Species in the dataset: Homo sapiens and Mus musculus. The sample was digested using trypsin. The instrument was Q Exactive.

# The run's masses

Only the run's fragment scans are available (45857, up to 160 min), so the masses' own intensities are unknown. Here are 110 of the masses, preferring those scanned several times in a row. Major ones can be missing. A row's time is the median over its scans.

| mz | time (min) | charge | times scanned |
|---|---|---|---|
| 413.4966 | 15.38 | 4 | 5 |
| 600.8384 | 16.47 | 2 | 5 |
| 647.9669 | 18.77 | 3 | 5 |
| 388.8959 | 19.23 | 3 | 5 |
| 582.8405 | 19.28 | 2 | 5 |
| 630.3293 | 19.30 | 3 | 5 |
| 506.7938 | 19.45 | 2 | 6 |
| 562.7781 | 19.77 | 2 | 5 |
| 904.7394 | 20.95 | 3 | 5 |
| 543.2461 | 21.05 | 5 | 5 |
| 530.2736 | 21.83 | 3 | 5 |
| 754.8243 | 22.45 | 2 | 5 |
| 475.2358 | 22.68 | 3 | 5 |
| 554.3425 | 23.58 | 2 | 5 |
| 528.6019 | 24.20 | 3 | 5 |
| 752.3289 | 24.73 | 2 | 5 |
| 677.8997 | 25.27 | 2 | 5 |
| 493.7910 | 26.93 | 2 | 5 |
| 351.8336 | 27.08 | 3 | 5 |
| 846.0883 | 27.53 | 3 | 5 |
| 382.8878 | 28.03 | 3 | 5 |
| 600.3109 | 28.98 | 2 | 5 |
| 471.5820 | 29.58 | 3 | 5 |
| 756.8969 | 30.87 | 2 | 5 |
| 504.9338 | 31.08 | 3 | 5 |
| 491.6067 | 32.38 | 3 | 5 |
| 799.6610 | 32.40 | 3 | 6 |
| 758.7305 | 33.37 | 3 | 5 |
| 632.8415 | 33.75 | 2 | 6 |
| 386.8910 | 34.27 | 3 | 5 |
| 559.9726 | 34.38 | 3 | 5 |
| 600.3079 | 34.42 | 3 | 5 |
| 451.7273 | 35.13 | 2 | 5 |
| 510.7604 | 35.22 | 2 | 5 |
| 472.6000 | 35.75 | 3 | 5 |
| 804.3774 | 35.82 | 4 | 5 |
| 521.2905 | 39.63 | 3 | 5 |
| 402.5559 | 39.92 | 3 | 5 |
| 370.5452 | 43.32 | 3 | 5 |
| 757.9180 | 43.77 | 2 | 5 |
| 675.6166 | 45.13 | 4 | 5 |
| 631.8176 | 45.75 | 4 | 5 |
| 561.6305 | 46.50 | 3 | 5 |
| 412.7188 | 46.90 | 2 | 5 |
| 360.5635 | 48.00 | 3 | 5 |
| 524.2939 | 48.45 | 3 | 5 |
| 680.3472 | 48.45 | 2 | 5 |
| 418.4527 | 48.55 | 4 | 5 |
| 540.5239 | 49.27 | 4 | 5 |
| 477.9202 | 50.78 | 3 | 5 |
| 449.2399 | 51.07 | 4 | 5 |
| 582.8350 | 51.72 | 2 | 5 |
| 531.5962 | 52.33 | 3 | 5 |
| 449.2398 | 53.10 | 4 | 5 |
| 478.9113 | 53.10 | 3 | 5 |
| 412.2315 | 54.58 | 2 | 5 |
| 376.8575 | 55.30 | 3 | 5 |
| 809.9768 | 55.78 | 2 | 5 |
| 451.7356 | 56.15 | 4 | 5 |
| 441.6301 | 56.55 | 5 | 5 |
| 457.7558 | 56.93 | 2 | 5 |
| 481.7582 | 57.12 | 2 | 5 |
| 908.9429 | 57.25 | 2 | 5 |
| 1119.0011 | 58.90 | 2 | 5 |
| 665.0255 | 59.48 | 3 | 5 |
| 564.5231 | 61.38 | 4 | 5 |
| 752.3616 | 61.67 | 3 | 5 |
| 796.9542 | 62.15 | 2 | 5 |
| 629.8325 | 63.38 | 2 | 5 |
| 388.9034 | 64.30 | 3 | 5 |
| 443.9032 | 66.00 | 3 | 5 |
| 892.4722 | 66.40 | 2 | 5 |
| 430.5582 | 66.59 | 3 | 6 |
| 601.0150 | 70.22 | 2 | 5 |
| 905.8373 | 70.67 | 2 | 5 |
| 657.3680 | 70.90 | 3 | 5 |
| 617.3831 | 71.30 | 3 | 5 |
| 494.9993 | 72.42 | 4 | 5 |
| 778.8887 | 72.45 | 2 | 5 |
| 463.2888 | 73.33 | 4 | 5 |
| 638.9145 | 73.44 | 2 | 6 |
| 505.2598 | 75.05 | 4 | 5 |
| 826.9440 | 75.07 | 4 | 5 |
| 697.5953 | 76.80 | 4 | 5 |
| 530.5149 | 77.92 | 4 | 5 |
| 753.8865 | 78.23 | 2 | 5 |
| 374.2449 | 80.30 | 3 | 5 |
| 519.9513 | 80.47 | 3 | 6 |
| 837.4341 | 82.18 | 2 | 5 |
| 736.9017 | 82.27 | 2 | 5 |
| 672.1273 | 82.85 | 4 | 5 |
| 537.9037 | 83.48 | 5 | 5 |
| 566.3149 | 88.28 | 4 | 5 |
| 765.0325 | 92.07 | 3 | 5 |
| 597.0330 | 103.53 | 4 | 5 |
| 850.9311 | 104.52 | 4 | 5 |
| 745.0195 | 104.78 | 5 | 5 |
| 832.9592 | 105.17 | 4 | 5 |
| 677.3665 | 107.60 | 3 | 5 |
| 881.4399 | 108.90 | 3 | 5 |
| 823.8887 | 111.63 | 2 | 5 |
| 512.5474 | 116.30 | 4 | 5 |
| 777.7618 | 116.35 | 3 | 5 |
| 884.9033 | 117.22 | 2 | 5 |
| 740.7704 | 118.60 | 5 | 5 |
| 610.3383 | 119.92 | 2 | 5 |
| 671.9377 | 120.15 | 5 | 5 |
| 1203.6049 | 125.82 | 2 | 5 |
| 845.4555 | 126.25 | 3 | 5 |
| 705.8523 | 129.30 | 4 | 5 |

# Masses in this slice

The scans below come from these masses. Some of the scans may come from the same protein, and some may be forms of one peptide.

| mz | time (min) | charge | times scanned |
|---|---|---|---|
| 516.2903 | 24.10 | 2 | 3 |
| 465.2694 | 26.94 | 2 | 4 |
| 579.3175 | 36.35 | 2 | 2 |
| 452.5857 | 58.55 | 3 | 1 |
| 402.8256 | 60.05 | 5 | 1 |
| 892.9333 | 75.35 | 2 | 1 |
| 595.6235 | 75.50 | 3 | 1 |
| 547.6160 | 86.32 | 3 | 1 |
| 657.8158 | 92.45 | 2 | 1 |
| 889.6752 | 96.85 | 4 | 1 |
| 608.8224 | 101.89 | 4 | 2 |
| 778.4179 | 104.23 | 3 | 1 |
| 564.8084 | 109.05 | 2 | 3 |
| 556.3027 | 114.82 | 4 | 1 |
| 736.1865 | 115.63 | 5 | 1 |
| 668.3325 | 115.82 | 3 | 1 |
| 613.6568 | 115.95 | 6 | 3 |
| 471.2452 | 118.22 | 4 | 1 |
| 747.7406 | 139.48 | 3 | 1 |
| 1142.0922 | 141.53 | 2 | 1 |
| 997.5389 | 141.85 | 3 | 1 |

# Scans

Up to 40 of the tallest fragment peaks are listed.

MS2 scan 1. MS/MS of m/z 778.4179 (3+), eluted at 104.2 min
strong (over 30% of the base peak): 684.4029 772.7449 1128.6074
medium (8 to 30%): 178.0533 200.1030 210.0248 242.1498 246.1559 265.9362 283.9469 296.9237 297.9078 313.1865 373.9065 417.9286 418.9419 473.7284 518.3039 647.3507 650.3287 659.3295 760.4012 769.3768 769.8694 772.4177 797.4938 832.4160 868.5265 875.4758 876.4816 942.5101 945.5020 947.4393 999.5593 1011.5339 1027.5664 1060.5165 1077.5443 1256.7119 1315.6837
Candidates:
1. QALHSGQNQLKEMAIPVLEAR (prob. 0.99)
Annotated peaks: {"200.1030": "b2", "242.1498": "int QL", "246.1559": "y2", "313.1865": "b3", "473.7284": "b9-H2O++", "659.3295": "b12-NH3++", "684.4029": "y6", "772.4177": "parent-H2O+++", "772.7449": "parent-NH3+++", "797.4938": "y7", "868.5265": "y8", "942.5101": "y17++", "947.4393": "b9-NH3", "999.5593": "y9", "1060.5165": "b10-NH3", "1077.5443": "b10", "1128.6074": "y10", "1256.7119": "y11"}

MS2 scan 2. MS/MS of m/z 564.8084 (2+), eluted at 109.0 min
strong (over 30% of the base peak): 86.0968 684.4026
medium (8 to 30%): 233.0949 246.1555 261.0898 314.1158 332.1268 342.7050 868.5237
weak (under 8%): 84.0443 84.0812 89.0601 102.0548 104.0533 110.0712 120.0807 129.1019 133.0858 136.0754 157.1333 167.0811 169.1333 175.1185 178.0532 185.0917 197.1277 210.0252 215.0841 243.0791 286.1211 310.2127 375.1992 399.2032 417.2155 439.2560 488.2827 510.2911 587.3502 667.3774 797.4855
Compared with scan 1, the neutral mass is about 1204.63 Da lighter. Recurring here: that scan's y2, y6, y7 and y8.
Candidates:
1. EMAIPVLEAR (prob. 0.99)
Annotated peaks: {"84.0443": "imm(E-H2O)", "86.0968": "imm(L/I)", "102.0548": "a1", "104.0533": "imm(M)", "169.1333": "int PV-CO", "175.1185": "y1", "197.1277": "int PV", "233.0949": "a2", "243.0791": "b2-H2O", "246.1555": "y2", "261.0898": "b2", "310.2127": "int IPV", "314.1158": "b3-H2O", "332.1268": "b3", "342.7050": "y6++", "375.1992": "y3", "439.2560": "int PVLE", "488.2827": "y4", "510.2911": "int PVLEA", "587.3502": "y5", "667.3774": "y6-NH3", "684.4026": "y6", "797.4855": "y7", "868.5237": "y8"}

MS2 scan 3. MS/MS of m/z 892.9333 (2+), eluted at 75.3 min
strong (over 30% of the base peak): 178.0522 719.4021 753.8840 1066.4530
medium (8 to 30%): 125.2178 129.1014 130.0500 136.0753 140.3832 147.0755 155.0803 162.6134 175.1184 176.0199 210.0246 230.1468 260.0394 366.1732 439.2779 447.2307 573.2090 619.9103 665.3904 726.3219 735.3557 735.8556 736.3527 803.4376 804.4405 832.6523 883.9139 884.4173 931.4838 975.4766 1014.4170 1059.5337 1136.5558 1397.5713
Candidates:
1. YDYQRQPDSGISSIR (prob. 0.90)
Annotated peaks: {"136.0753": "imm(Y)", "175.1184": "y1", "719.4021": "y7", "726.3219": "b5", "753.8840": "y13++", "883.9139": "parent-H2O++", "884.4173": "parent-NH3++", "931.4838": "y9", "1059.5337": "y10", "1066.4530": "b8"}

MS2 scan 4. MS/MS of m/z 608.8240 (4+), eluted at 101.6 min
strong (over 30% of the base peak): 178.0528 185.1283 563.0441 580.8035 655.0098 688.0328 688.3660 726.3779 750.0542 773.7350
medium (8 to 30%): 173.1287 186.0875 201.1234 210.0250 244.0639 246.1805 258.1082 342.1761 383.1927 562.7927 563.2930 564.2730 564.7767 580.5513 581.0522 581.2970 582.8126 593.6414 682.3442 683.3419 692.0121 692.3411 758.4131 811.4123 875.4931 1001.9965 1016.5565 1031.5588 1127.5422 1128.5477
Candidates:
1. LAADVGKAGAEREFRGLGDC(+57.02)LVK (prob. 0.90)
Annotated peaks: {"185.1283": "b2", "246.1805": "y2", "258.1082": "int AAD", "562.7927": "y21++++", "563.0441": "y21++++ 13C", "563.2930": "y21++++ 13C2", "580.5513": "y22++++", "582.8126": "y10++", "655.0098": "y18+++", "688.0328": "y19+++", "688.3660": "y19+++ 13C", "692.0121": "b20+++", "692.3411": "b20+++ 13C", "726.3779": "y20+++", "750.0542": "y21+++", "773.7350": "y22+++"}

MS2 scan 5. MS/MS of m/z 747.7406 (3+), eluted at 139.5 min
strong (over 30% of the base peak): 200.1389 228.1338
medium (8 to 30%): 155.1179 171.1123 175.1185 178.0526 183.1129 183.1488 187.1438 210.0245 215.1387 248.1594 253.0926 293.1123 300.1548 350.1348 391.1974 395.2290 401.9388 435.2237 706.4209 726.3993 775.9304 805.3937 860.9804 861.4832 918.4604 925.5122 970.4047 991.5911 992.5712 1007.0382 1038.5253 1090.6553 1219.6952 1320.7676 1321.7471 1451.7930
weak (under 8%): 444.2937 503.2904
Candidates:
1. NLYEGLVMTEVQIQKVFTK as its M+1 isotope (prob. 0.99)
Annotated peaks: {"171.1123": "int GL", "200.1389": "a2", "228.1338": "b2", "248.1594": "y2", "293.1123": "int YE", "300.1548": "int EGL", "350.1348": "int YEG", "391.1974": "b3", "395.2290": "y3", "726.3993": "y12++", "775.9304": "y13++", "860.9804": "y15++", "861.4832": "y15++ 13C", "925.5122": "y16++", "991.5911": "y8", "1007.0382": "y17++", "1090.6553": "y9", "1219.6952": "y10", "1320.7676": "y11", "1451.7930": "y12"}

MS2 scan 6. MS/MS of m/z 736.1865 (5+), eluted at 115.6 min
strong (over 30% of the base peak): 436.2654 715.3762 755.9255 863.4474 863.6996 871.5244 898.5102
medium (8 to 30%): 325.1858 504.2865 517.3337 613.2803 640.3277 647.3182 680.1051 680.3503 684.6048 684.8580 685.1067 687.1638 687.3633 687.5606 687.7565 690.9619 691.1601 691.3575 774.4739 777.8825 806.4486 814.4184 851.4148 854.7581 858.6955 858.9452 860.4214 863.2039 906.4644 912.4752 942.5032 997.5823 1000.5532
Candidates:
1. LNPVGAKFDPYEHEALFHTPVEGKEPGTVALVSK (prob. 0.60)
Annotated peaks: {"325.1858": "b3", "436.2654": "y9++", "504.2865": "y15+++", "517.3337": "y5", "640.3277": "int PVEGKE", "755.9255": "y15++", "774.4739": "y8", "806.4486": "y16++", "871.5244": "y9", "912.4752": "y25+++", "942.5032": "b9"}

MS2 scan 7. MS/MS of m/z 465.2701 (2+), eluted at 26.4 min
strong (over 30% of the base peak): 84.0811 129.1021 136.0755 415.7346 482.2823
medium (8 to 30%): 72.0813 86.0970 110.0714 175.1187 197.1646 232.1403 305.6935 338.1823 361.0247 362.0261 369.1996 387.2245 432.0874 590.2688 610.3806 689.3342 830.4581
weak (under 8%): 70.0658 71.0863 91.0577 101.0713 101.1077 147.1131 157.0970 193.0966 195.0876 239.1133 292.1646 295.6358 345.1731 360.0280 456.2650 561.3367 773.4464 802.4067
Candidates:
1. VGYKLHGR (prob. 0.99)
Annotated peaks: {"72.0813": "imm(V)", "84.0811": "imm(K-NH3)", "86.0970": "imm(L/I)", "101.1077": "imm(K)", "110.0714": "imm(H)", "129.1021": "a2", "136.0755": "imm(Y)", "157.0970": "b2", "175.1187": "y1", "195.0876": "int HG", "232.1403": "y2", "292.1646": "a3", "305.6935": "y5++", "369.1996": "y3", "387.2245": "y6++", "415.7346": "y7++", "456.2650": "parent-H2O++", "482.2823": "y4", "561.3367": "b5", "610.3806": "y5", "773.4464": "y6", "830.4581": "y7"}

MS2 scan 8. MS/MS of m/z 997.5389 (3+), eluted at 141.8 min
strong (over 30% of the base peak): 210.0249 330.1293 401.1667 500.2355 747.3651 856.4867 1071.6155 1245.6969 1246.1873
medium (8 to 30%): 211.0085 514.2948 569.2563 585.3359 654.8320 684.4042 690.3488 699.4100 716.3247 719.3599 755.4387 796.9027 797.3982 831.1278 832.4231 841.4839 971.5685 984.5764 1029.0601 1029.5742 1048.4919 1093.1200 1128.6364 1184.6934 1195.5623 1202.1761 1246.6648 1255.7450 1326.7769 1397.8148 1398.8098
Candidates: not identified

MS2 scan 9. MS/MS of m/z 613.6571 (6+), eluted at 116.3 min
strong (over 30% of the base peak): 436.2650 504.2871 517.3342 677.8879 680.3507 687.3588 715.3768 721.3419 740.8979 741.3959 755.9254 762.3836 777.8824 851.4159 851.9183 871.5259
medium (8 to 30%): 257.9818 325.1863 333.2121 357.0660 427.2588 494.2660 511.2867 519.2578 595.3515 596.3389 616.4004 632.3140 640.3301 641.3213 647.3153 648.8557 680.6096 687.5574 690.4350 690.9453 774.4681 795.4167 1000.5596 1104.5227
Candidates:
1. LNPVGAKFDPYEHEALFHTPVEGKEPGTVALVSK (prob. 0.60)
Annotated peaks: {"325.1863": "b3", "333.2121": "y3", "427.2588": "y9-H2O++", "436.2650": "y9++", "504.2871": "y15+++", "511.2867": "int PVEGK", "517.3342": "y5", "616.4004": "y6", "640.3301": "int PVEGKE", "648.8557": "y13-H2O++", "755.9254": "y15++", "774.4681": "y8", "871.5259": "y9", "1000.5596": "y10"}

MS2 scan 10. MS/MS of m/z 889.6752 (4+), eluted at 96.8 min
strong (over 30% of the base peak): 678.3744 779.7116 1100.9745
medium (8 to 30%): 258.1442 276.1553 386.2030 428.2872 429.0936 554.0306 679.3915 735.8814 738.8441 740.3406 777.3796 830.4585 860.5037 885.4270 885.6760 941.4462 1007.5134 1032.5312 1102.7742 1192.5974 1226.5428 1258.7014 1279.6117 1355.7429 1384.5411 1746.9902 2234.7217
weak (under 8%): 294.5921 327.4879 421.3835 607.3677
Candidates:
1. (-17.03)-QKNSGQNLEEDMGQSEQKADPPATEKTLLEEK (prob. 0.90)
Annotated peaks: {"258.1442": "y2-H2O", "276.1553": "y2", "386.2030": "int EQK", "678.3744": "y12++", "735.8814": "y13++", "740.3406": "b7", "777.3796": "y21+++", "860.5037": "y7", "885.4270": "parent-NH3++++", "885.6760": "parent-NH3++++ 13C", "1007.5134": "y18++", "1100.9745": "b20++", "1226.5428": "b11", "1258.7014": "y11", "1355.7429": "y12"}

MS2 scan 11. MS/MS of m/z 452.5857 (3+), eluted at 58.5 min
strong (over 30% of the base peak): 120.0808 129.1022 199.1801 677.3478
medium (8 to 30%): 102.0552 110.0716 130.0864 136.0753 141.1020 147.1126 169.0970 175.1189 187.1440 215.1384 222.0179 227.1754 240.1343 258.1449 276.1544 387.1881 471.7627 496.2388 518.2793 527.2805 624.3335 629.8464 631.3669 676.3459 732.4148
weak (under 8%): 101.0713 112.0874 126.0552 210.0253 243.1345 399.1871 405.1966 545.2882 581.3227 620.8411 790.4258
Candidates:
1. PPATEKTLLEEK (prob. 0.99)
Annotated peaks: {"102.0552": "imm(E)", "129.1022": "y1-H2O", "130.0864": "y1-NH3", "147.1126": "y1", "258.1449": "y2-H2O", "276.1544": "y2", "387.1881": "y3-H2O", "399.1871": "int PATE", "405.1966": "y3", "496.2388": "b5", "518.2793": "y4", "527.2805": "int PATEK", "581.3227": "y10++", "620.8411": "y11-H2O++", "624.3335": "b6", "629.8464": "y11++", "631.3669": "y5", "732.4148": "y6"}

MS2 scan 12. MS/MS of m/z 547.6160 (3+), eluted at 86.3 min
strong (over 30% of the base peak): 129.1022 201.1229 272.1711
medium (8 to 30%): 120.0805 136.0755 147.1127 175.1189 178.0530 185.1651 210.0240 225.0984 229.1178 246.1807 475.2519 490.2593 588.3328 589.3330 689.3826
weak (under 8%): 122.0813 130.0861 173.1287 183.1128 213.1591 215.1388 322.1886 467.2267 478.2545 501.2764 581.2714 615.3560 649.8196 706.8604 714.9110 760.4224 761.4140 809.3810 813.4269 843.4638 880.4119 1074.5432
Candidates:
1. KVDSHQHQKMQFK (prob. 0.75)
Annotated peaks: {"120.0805": "imm(F)", "129.1022": "y1-H2O", "130.0861": "y1-NH3", "147.1127": "y1", "649.8196": "y10++", "1074.5432": "y8"}

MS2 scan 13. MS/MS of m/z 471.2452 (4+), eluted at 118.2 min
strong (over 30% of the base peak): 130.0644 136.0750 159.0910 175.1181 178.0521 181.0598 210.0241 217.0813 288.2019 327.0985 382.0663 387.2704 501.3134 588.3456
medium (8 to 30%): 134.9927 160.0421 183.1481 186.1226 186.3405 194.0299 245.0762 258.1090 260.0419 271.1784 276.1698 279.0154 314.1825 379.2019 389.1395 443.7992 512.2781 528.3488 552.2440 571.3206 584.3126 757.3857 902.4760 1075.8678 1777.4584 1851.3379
Candidates:
1. DEGGKAFFKGAWSNVLR (prob. 0.90)
Annotated peaks: {"159.0910": "imm(W)", "175.1181": "y1", "186.1226": "int GK", "217.0813": "a2", "245.0762": "b2", "271.1784": "y2-NH3", "276.1698": "int FK", "288.2019": "y2", "314.1825": "int GGKA", "379.2019": "y6-NH3++", "387.2704": "y3", "501.3134": "y4", "571.3206": "y5-NH3", "588.3456": "y5", "902.4760": "y8"}

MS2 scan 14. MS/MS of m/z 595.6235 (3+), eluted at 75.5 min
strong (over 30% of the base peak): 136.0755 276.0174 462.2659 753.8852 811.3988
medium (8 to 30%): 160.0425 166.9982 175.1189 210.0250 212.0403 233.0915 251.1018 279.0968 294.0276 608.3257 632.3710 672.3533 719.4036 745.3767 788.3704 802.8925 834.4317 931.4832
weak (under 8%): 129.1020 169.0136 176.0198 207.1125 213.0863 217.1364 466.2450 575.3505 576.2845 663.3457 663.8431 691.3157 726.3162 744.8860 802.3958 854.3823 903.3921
Same neutral mass as scan 3, at another charge and at about the same time. Shared peaks include that scan's b5, y1, y7, y9 and y13++.
Candidates:
1. YDYQRQPDSGISSIR (prob. 0.99)
Annotated peaks: {"136.0755": "imm(Y)", "175.1189": "y1", "213.0863": "int PD", "251.1018": "a2", "279.0968": "b2", "462.2659": "y4", "466.2450": "y9++", "575.3505": "y5", "576.2845": "int YQRQ", "608.3257": "y11++", "632.3710": "y6", "663.3457": "y12-H2O++", "663.8431": "y12-NH3++", "672.3533": "y12++", "719.4036": "y7", "726.3162": "b5", "744.8860": "y13-H2O++", "745.3767": "y13-NH3++", "753.8852": "y13++", "802.3958": "y14-H2O++", "802.8925": "y14-NH3++", "811.3988": "y14++", "834.4317": "y8", "854.3823": "b6", "931.4832": "y9"}

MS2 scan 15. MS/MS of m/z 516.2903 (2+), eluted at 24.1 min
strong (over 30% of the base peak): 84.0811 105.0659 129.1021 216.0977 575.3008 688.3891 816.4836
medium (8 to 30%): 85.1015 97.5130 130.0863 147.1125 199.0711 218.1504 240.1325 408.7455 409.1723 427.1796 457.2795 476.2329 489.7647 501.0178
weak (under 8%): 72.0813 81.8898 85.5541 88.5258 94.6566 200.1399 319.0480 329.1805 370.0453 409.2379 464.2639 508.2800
Candidates:
1. SQKLVEEAK (prob. 0.99)
Annotated peaks: {"72.0813": "imm(V)", "84.0811": "imm(K-NH3)", "129.1021": "y1-H2O", "130.0863": "y1-NH3", "147.1125": "y1", "199.0711": "b2-NH3", "200.1399": "y2-H2O", "216.0977": "b2", "218.1504": "y2", "329.1805": "y3-H2O", "408.7455": "y7++", "457.2795": "b4", "464.2639": "y8-NH3++", "476.2329": "y4", "575.3008": "y5", "688.3891": "y6", "816.4836": "y7"}

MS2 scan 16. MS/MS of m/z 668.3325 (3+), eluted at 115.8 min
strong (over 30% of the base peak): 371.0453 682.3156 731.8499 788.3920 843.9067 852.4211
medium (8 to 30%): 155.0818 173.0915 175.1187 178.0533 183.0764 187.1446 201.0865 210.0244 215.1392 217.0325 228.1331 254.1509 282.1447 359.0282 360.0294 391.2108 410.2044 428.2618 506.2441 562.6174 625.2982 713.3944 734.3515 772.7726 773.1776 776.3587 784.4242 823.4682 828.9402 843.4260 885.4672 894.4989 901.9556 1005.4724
Candidates:
1. EAVQLVNTREEVEDLCR (prob. 0.99)
Annotated peaks: {"173.0915": "a2", "175.1187": "y1", "183.0764": "b2-H2O", "201.0865": "b2", "228.1331": "int VQ", "282.1447": "b3-H2O", "391.2108": "y3", "410.2044": "b4-H2O", "625.2982": "y10++", "682.3156": "y11++", "731.8499": "y12++", "734.3515": "y6", "788.3920": "y13++", "843.9067": "y14-NH3++", "852.4211": "y14++", "901.9556": "y15++"}

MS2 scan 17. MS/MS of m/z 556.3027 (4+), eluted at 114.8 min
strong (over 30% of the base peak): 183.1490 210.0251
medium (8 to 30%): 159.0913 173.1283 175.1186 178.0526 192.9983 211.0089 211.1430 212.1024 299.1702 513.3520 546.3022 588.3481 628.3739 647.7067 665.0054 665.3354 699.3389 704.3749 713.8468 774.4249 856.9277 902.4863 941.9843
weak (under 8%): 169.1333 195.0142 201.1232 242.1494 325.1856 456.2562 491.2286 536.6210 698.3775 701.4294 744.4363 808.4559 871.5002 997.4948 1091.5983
Relative to scan 13, this peptide measures about 340.23 Da heavier. Shared peaks include scan 13's y1, y5 and y8.
Candidates:
1. IARDEGGKAFFKGAWSNVLR (prob. 0.90)
Annotated peaks: {"159.0913": "imm(W)", "175.1186": "y1", "456.2562": "b4", "588.3481": "y5", "698.3775": "y12++", "699.3389": "b7", "774.4249": "y6", "902.4863": "y8"}

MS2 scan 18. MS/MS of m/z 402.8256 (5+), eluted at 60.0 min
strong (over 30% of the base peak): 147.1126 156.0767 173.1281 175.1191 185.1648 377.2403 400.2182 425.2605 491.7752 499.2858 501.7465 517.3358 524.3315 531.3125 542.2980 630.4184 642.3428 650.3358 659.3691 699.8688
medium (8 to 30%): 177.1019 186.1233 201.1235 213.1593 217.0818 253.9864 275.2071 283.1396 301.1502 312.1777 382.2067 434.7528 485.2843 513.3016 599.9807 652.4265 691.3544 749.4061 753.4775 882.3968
Candidates:
1. IVDGKVVSETNDTKVLRH (prob. 0.99)
Annotated peaks: {"156.0767": "y1", "185.1648": "a2", "186.1233": "int GK", "213.1593": "b2", "217.0818": "int SE", "301.1502": "int DGK", "312.1777": "y2", "377.2403": "y6++", "400.2182": "int VDGK", "425.2605": "y3", "434.7528": "y7++", "491.7752": "y8++", "513.3016": "b5", "524.3315": "y4", "542.2980": "y9++", "599.9807": "y16+++", "650.3358": "y11++", "652.4265": "y5", "691.3544": "y12-NH3++", "699.8688": "y12++", "749.4061": "y13++", "753.4775": "y6"}

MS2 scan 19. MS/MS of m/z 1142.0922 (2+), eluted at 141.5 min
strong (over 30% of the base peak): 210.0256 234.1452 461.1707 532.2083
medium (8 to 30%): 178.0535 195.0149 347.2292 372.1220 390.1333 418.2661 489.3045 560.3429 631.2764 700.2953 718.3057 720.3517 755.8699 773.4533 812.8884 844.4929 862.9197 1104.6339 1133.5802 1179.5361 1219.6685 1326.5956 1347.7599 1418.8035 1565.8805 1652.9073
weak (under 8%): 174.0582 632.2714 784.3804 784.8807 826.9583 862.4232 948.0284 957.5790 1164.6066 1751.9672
Candidates:
1. (+42.01)-MTDAAVSFAKDFLAGGVAAAISK (prob. 0.99)
Annotated peaks: {"174.0582": "b1", "234.1452": "y2", "347.2292": "y3", "372.1220": "b3-H2O", "390.1333": "b3", "418.2661": "y4", "461.1707": "b4", "489.3045": "y5", "532.2083": "b5", "560.3429": "y6", "631.2764": "b6", "700.2953": "b7-H2O", "718.3057": "b7", "720.3517": "b13++", "755.8699": "b14++", "773.4533": "y9", "784.3804": "b15++", "784.8807": "b15++ 13C", "812.8884": "b16++", "826.9583": "y17++", "844.4929": "y10", "862.4232": "b17++", "862.9197": "b17++ 13C", "957.5790": "y11", "1104.6339": "y12", "1133.5802": "parent-NH3++", "1179.5361": "b11", "1219.6685": "y13", "1326.5956": "b12", "1347.7599": "y14", "1418.8035": "y15", "1565.8805": "y16", "1652.9073": "y17", "1751.9672": "y18"}

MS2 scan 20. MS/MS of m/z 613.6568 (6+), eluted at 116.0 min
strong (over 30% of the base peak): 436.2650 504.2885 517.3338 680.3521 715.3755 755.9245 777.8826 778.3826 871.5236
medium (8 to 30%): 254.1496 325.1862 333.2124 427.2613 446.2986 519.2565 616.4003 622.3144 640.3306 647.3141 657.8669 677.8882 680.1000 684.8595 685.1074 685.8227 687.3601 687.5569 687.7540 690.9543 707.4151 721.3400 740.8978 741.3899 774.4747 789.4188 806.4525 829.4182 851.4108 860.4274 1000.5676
Candidates:
1. LNPVGAKFDPYEHEALFHTPVEGKEPGTVALVSK (prob. 0.90)
Annotated peaks: {"254.1496": "int PVG", "325.1862": "b3", "333.2124": "y3", "427.2613": "y9-H2O++", "436.2650": "y9++", "446.2986": "y4", "504.2885": "y15+++", "517.3338": "y5", "616.4003": "y6", "640.3306": "int PVEGKE", "657.8669": "y13++", "755.9245": "y15++", "774.4747": "y8", "806.4525": "y16++", "871.5236": "y9", "1000.5676": "y10"}

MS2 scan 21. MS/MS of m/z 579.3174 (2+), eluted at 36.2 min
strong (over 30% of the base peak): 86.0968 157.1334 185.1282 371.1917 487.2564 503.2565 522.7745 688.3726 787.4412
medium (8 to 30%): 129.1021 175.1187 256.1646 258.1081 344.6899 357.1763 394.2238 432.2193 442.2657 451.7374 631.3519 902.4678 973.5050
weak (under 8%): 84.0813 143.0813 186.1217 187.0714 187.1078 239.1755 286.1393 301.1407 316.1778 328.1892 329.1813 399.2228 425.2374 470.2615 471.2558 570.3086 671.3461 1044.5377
Candidates:
1. LAADVGKAGAER (prob. 0.99)
Annotated peaks: {"84.0813": "imm(K-NH3)", "86.0968": "imm(L/I)", "143.0813": "int AA", "157.1334": "a2", "175.1187": "y1", "185.1282": "b2", "186.1217": "int GK", "187.0714": "int AD", "256.1646": "b3", "258.1081": "int AAD", "286.1393": "int ADV", "316.1778": "y6++", "328.1892": "b7++", "344.6899": "y7++", "357.1763": "int AADV", "371.1917": "b4", "394.2238": "y8++", "432.2193": "y4", "442.2657": "a5", "451.7374": "y9++", "470.2615": "b5", "487.2564": "y10++", "503.2565": "y5", "522.7745": "y11++", "570.3086": "parent-H2O++", "631.3519": "y6", "671.3461": "y7-NH3", "688.3726": "y7", "787.4412": "y8", "902.4678": "y9", "973.5050": "y10", "1044.5377": "y11"}

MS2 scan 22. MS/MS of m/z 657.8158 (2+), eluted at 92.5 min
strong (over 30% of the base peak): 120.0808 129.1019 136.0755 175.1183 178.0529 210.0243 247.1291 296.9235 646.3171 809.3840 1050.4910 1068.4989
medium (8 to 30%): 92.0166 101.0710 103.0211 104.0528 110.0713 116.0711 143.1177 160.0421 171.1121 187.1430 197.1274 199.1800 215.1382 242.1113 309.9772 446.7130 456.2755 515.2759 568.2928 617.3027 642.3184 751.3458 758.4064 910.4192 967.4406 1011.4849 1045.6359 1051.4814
Candidates:
1. KGTDIMYTGTLD (prob. 0.99)
Annotated peaks: {"104.0528": "imm(M)", "136.0755": "imm(Y)", "187.1430": "int TL-CO", "197.1274": "int TL-H2O", "215.1382": "int TL", "247.1291": "y2", "446.7130": "b8-H2O++", "515.2759": "b5", "646.3171": "b6", "809.3840": "b7", "910.4192": "b8", "967.4406": "b9", "1050.4910": "b10-H2O", "1051.4814": "b10-NH3", "1068.4989": "b10"}

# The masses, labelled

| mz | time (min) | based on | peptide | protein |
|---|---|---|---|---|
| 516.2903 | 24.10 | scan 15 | SQKLVEEAK | GRPEL1 |
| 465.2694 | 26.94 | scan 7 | VGYKLHGR | GRPEL1 |
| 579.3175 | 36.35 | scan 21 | LAADVGKAGAER | SLC25A5 |
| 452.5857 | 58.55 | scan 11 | PPATEKTLLEEK | GRPEL1 |
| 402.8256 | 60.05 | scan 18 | IVDGKVVSETNDTKVLRH | KRT18 (or a close relative) |
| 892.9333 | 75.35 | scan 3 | YDYQRQPDSGISSIR | RPN1 |
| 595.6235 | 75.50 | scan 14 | YDYQRQPDSGISSIR | RPN1 |
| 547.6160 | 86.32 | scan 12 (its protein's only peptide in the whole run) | KVDSHQHQKMQFK (uncertain) | OTOP1, if the peptide is right (rests on one peptide) |
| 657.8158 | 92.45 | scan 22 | KGTDIMYTGTLD | SLC25A5 |
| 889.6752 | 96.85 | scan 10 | (-17.03)-QKNSGQNLEEDMGQSEQKADPPATEKTLLEEK | GRPEL1 |
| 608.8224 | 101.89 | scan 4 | LAADVGKAGAEREFRGLGDC(+57.02)LVK | SLC25A5 |
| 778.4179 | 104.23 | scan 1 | QALHSGQNQLKEMAIPVLEAR | ALDH18A1 |
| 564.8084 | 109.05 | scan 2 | EMAIPVLEAR | ALDH18A1 |
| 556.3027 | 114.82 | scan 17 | IARDEGGKAFFKGAWSNVLR | SLC25A5 |
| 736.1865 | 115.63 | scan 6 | LNPVGAKFDPYEHEALFHTPVEGKEPGTVALVSK (uncertain) | GRPEL1, if the peptide is right |
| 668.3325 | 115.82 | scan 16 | EAVQLVNTREEVEDLCR | ALDH18A1 |
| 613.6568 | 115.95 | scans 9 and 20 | LNPVGAKFDPYEHEALFHTPVEGKEPGTVALVSK | GRPEL1 |
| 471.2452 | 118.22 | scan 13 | DEGGKAFFKGAWSNVLR | SLC25A5 (or a close relative) |
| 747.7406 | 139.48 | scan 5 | NLYEGLVMTEVQIQKVFTK as its M+1 isotope | GRPEL1 |
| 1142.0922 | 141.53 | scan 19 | (+42.01)-MTDAAVSFAKDFLAGGVAAAISK | SLC25A5 |
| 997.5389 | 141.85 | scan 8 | unlabelled | - |

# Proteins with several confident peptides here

- Scans 1, 2 and 16: 3 peptides of Delta-1-pyrroline-5-carboxylate synthase (ALDH18A1, P54886). These scans cover residues 139-159 and 531-547 of its 795 residues.
- Scans 4, 13, 17, 19, 21 and 22: 6 peptides of ADP/ATP translocase 2 (SLC25A5, P05141). These scans cover residues 1-23, 141-163, 245-256 and 261-280 of its 298 residues. 1 of the peptides could also come from a close relative.
- Scans 5, 7, 10, 11, 15 and 20: 6 peptides of GrpE protein homolog 1, mitochondrial (GRPEL1, Q9HAV7). These scans cover residues 33-64, 92-100, 139-157 and 163-204 of its 217 residues. Scans 6 and 9 may belong here too.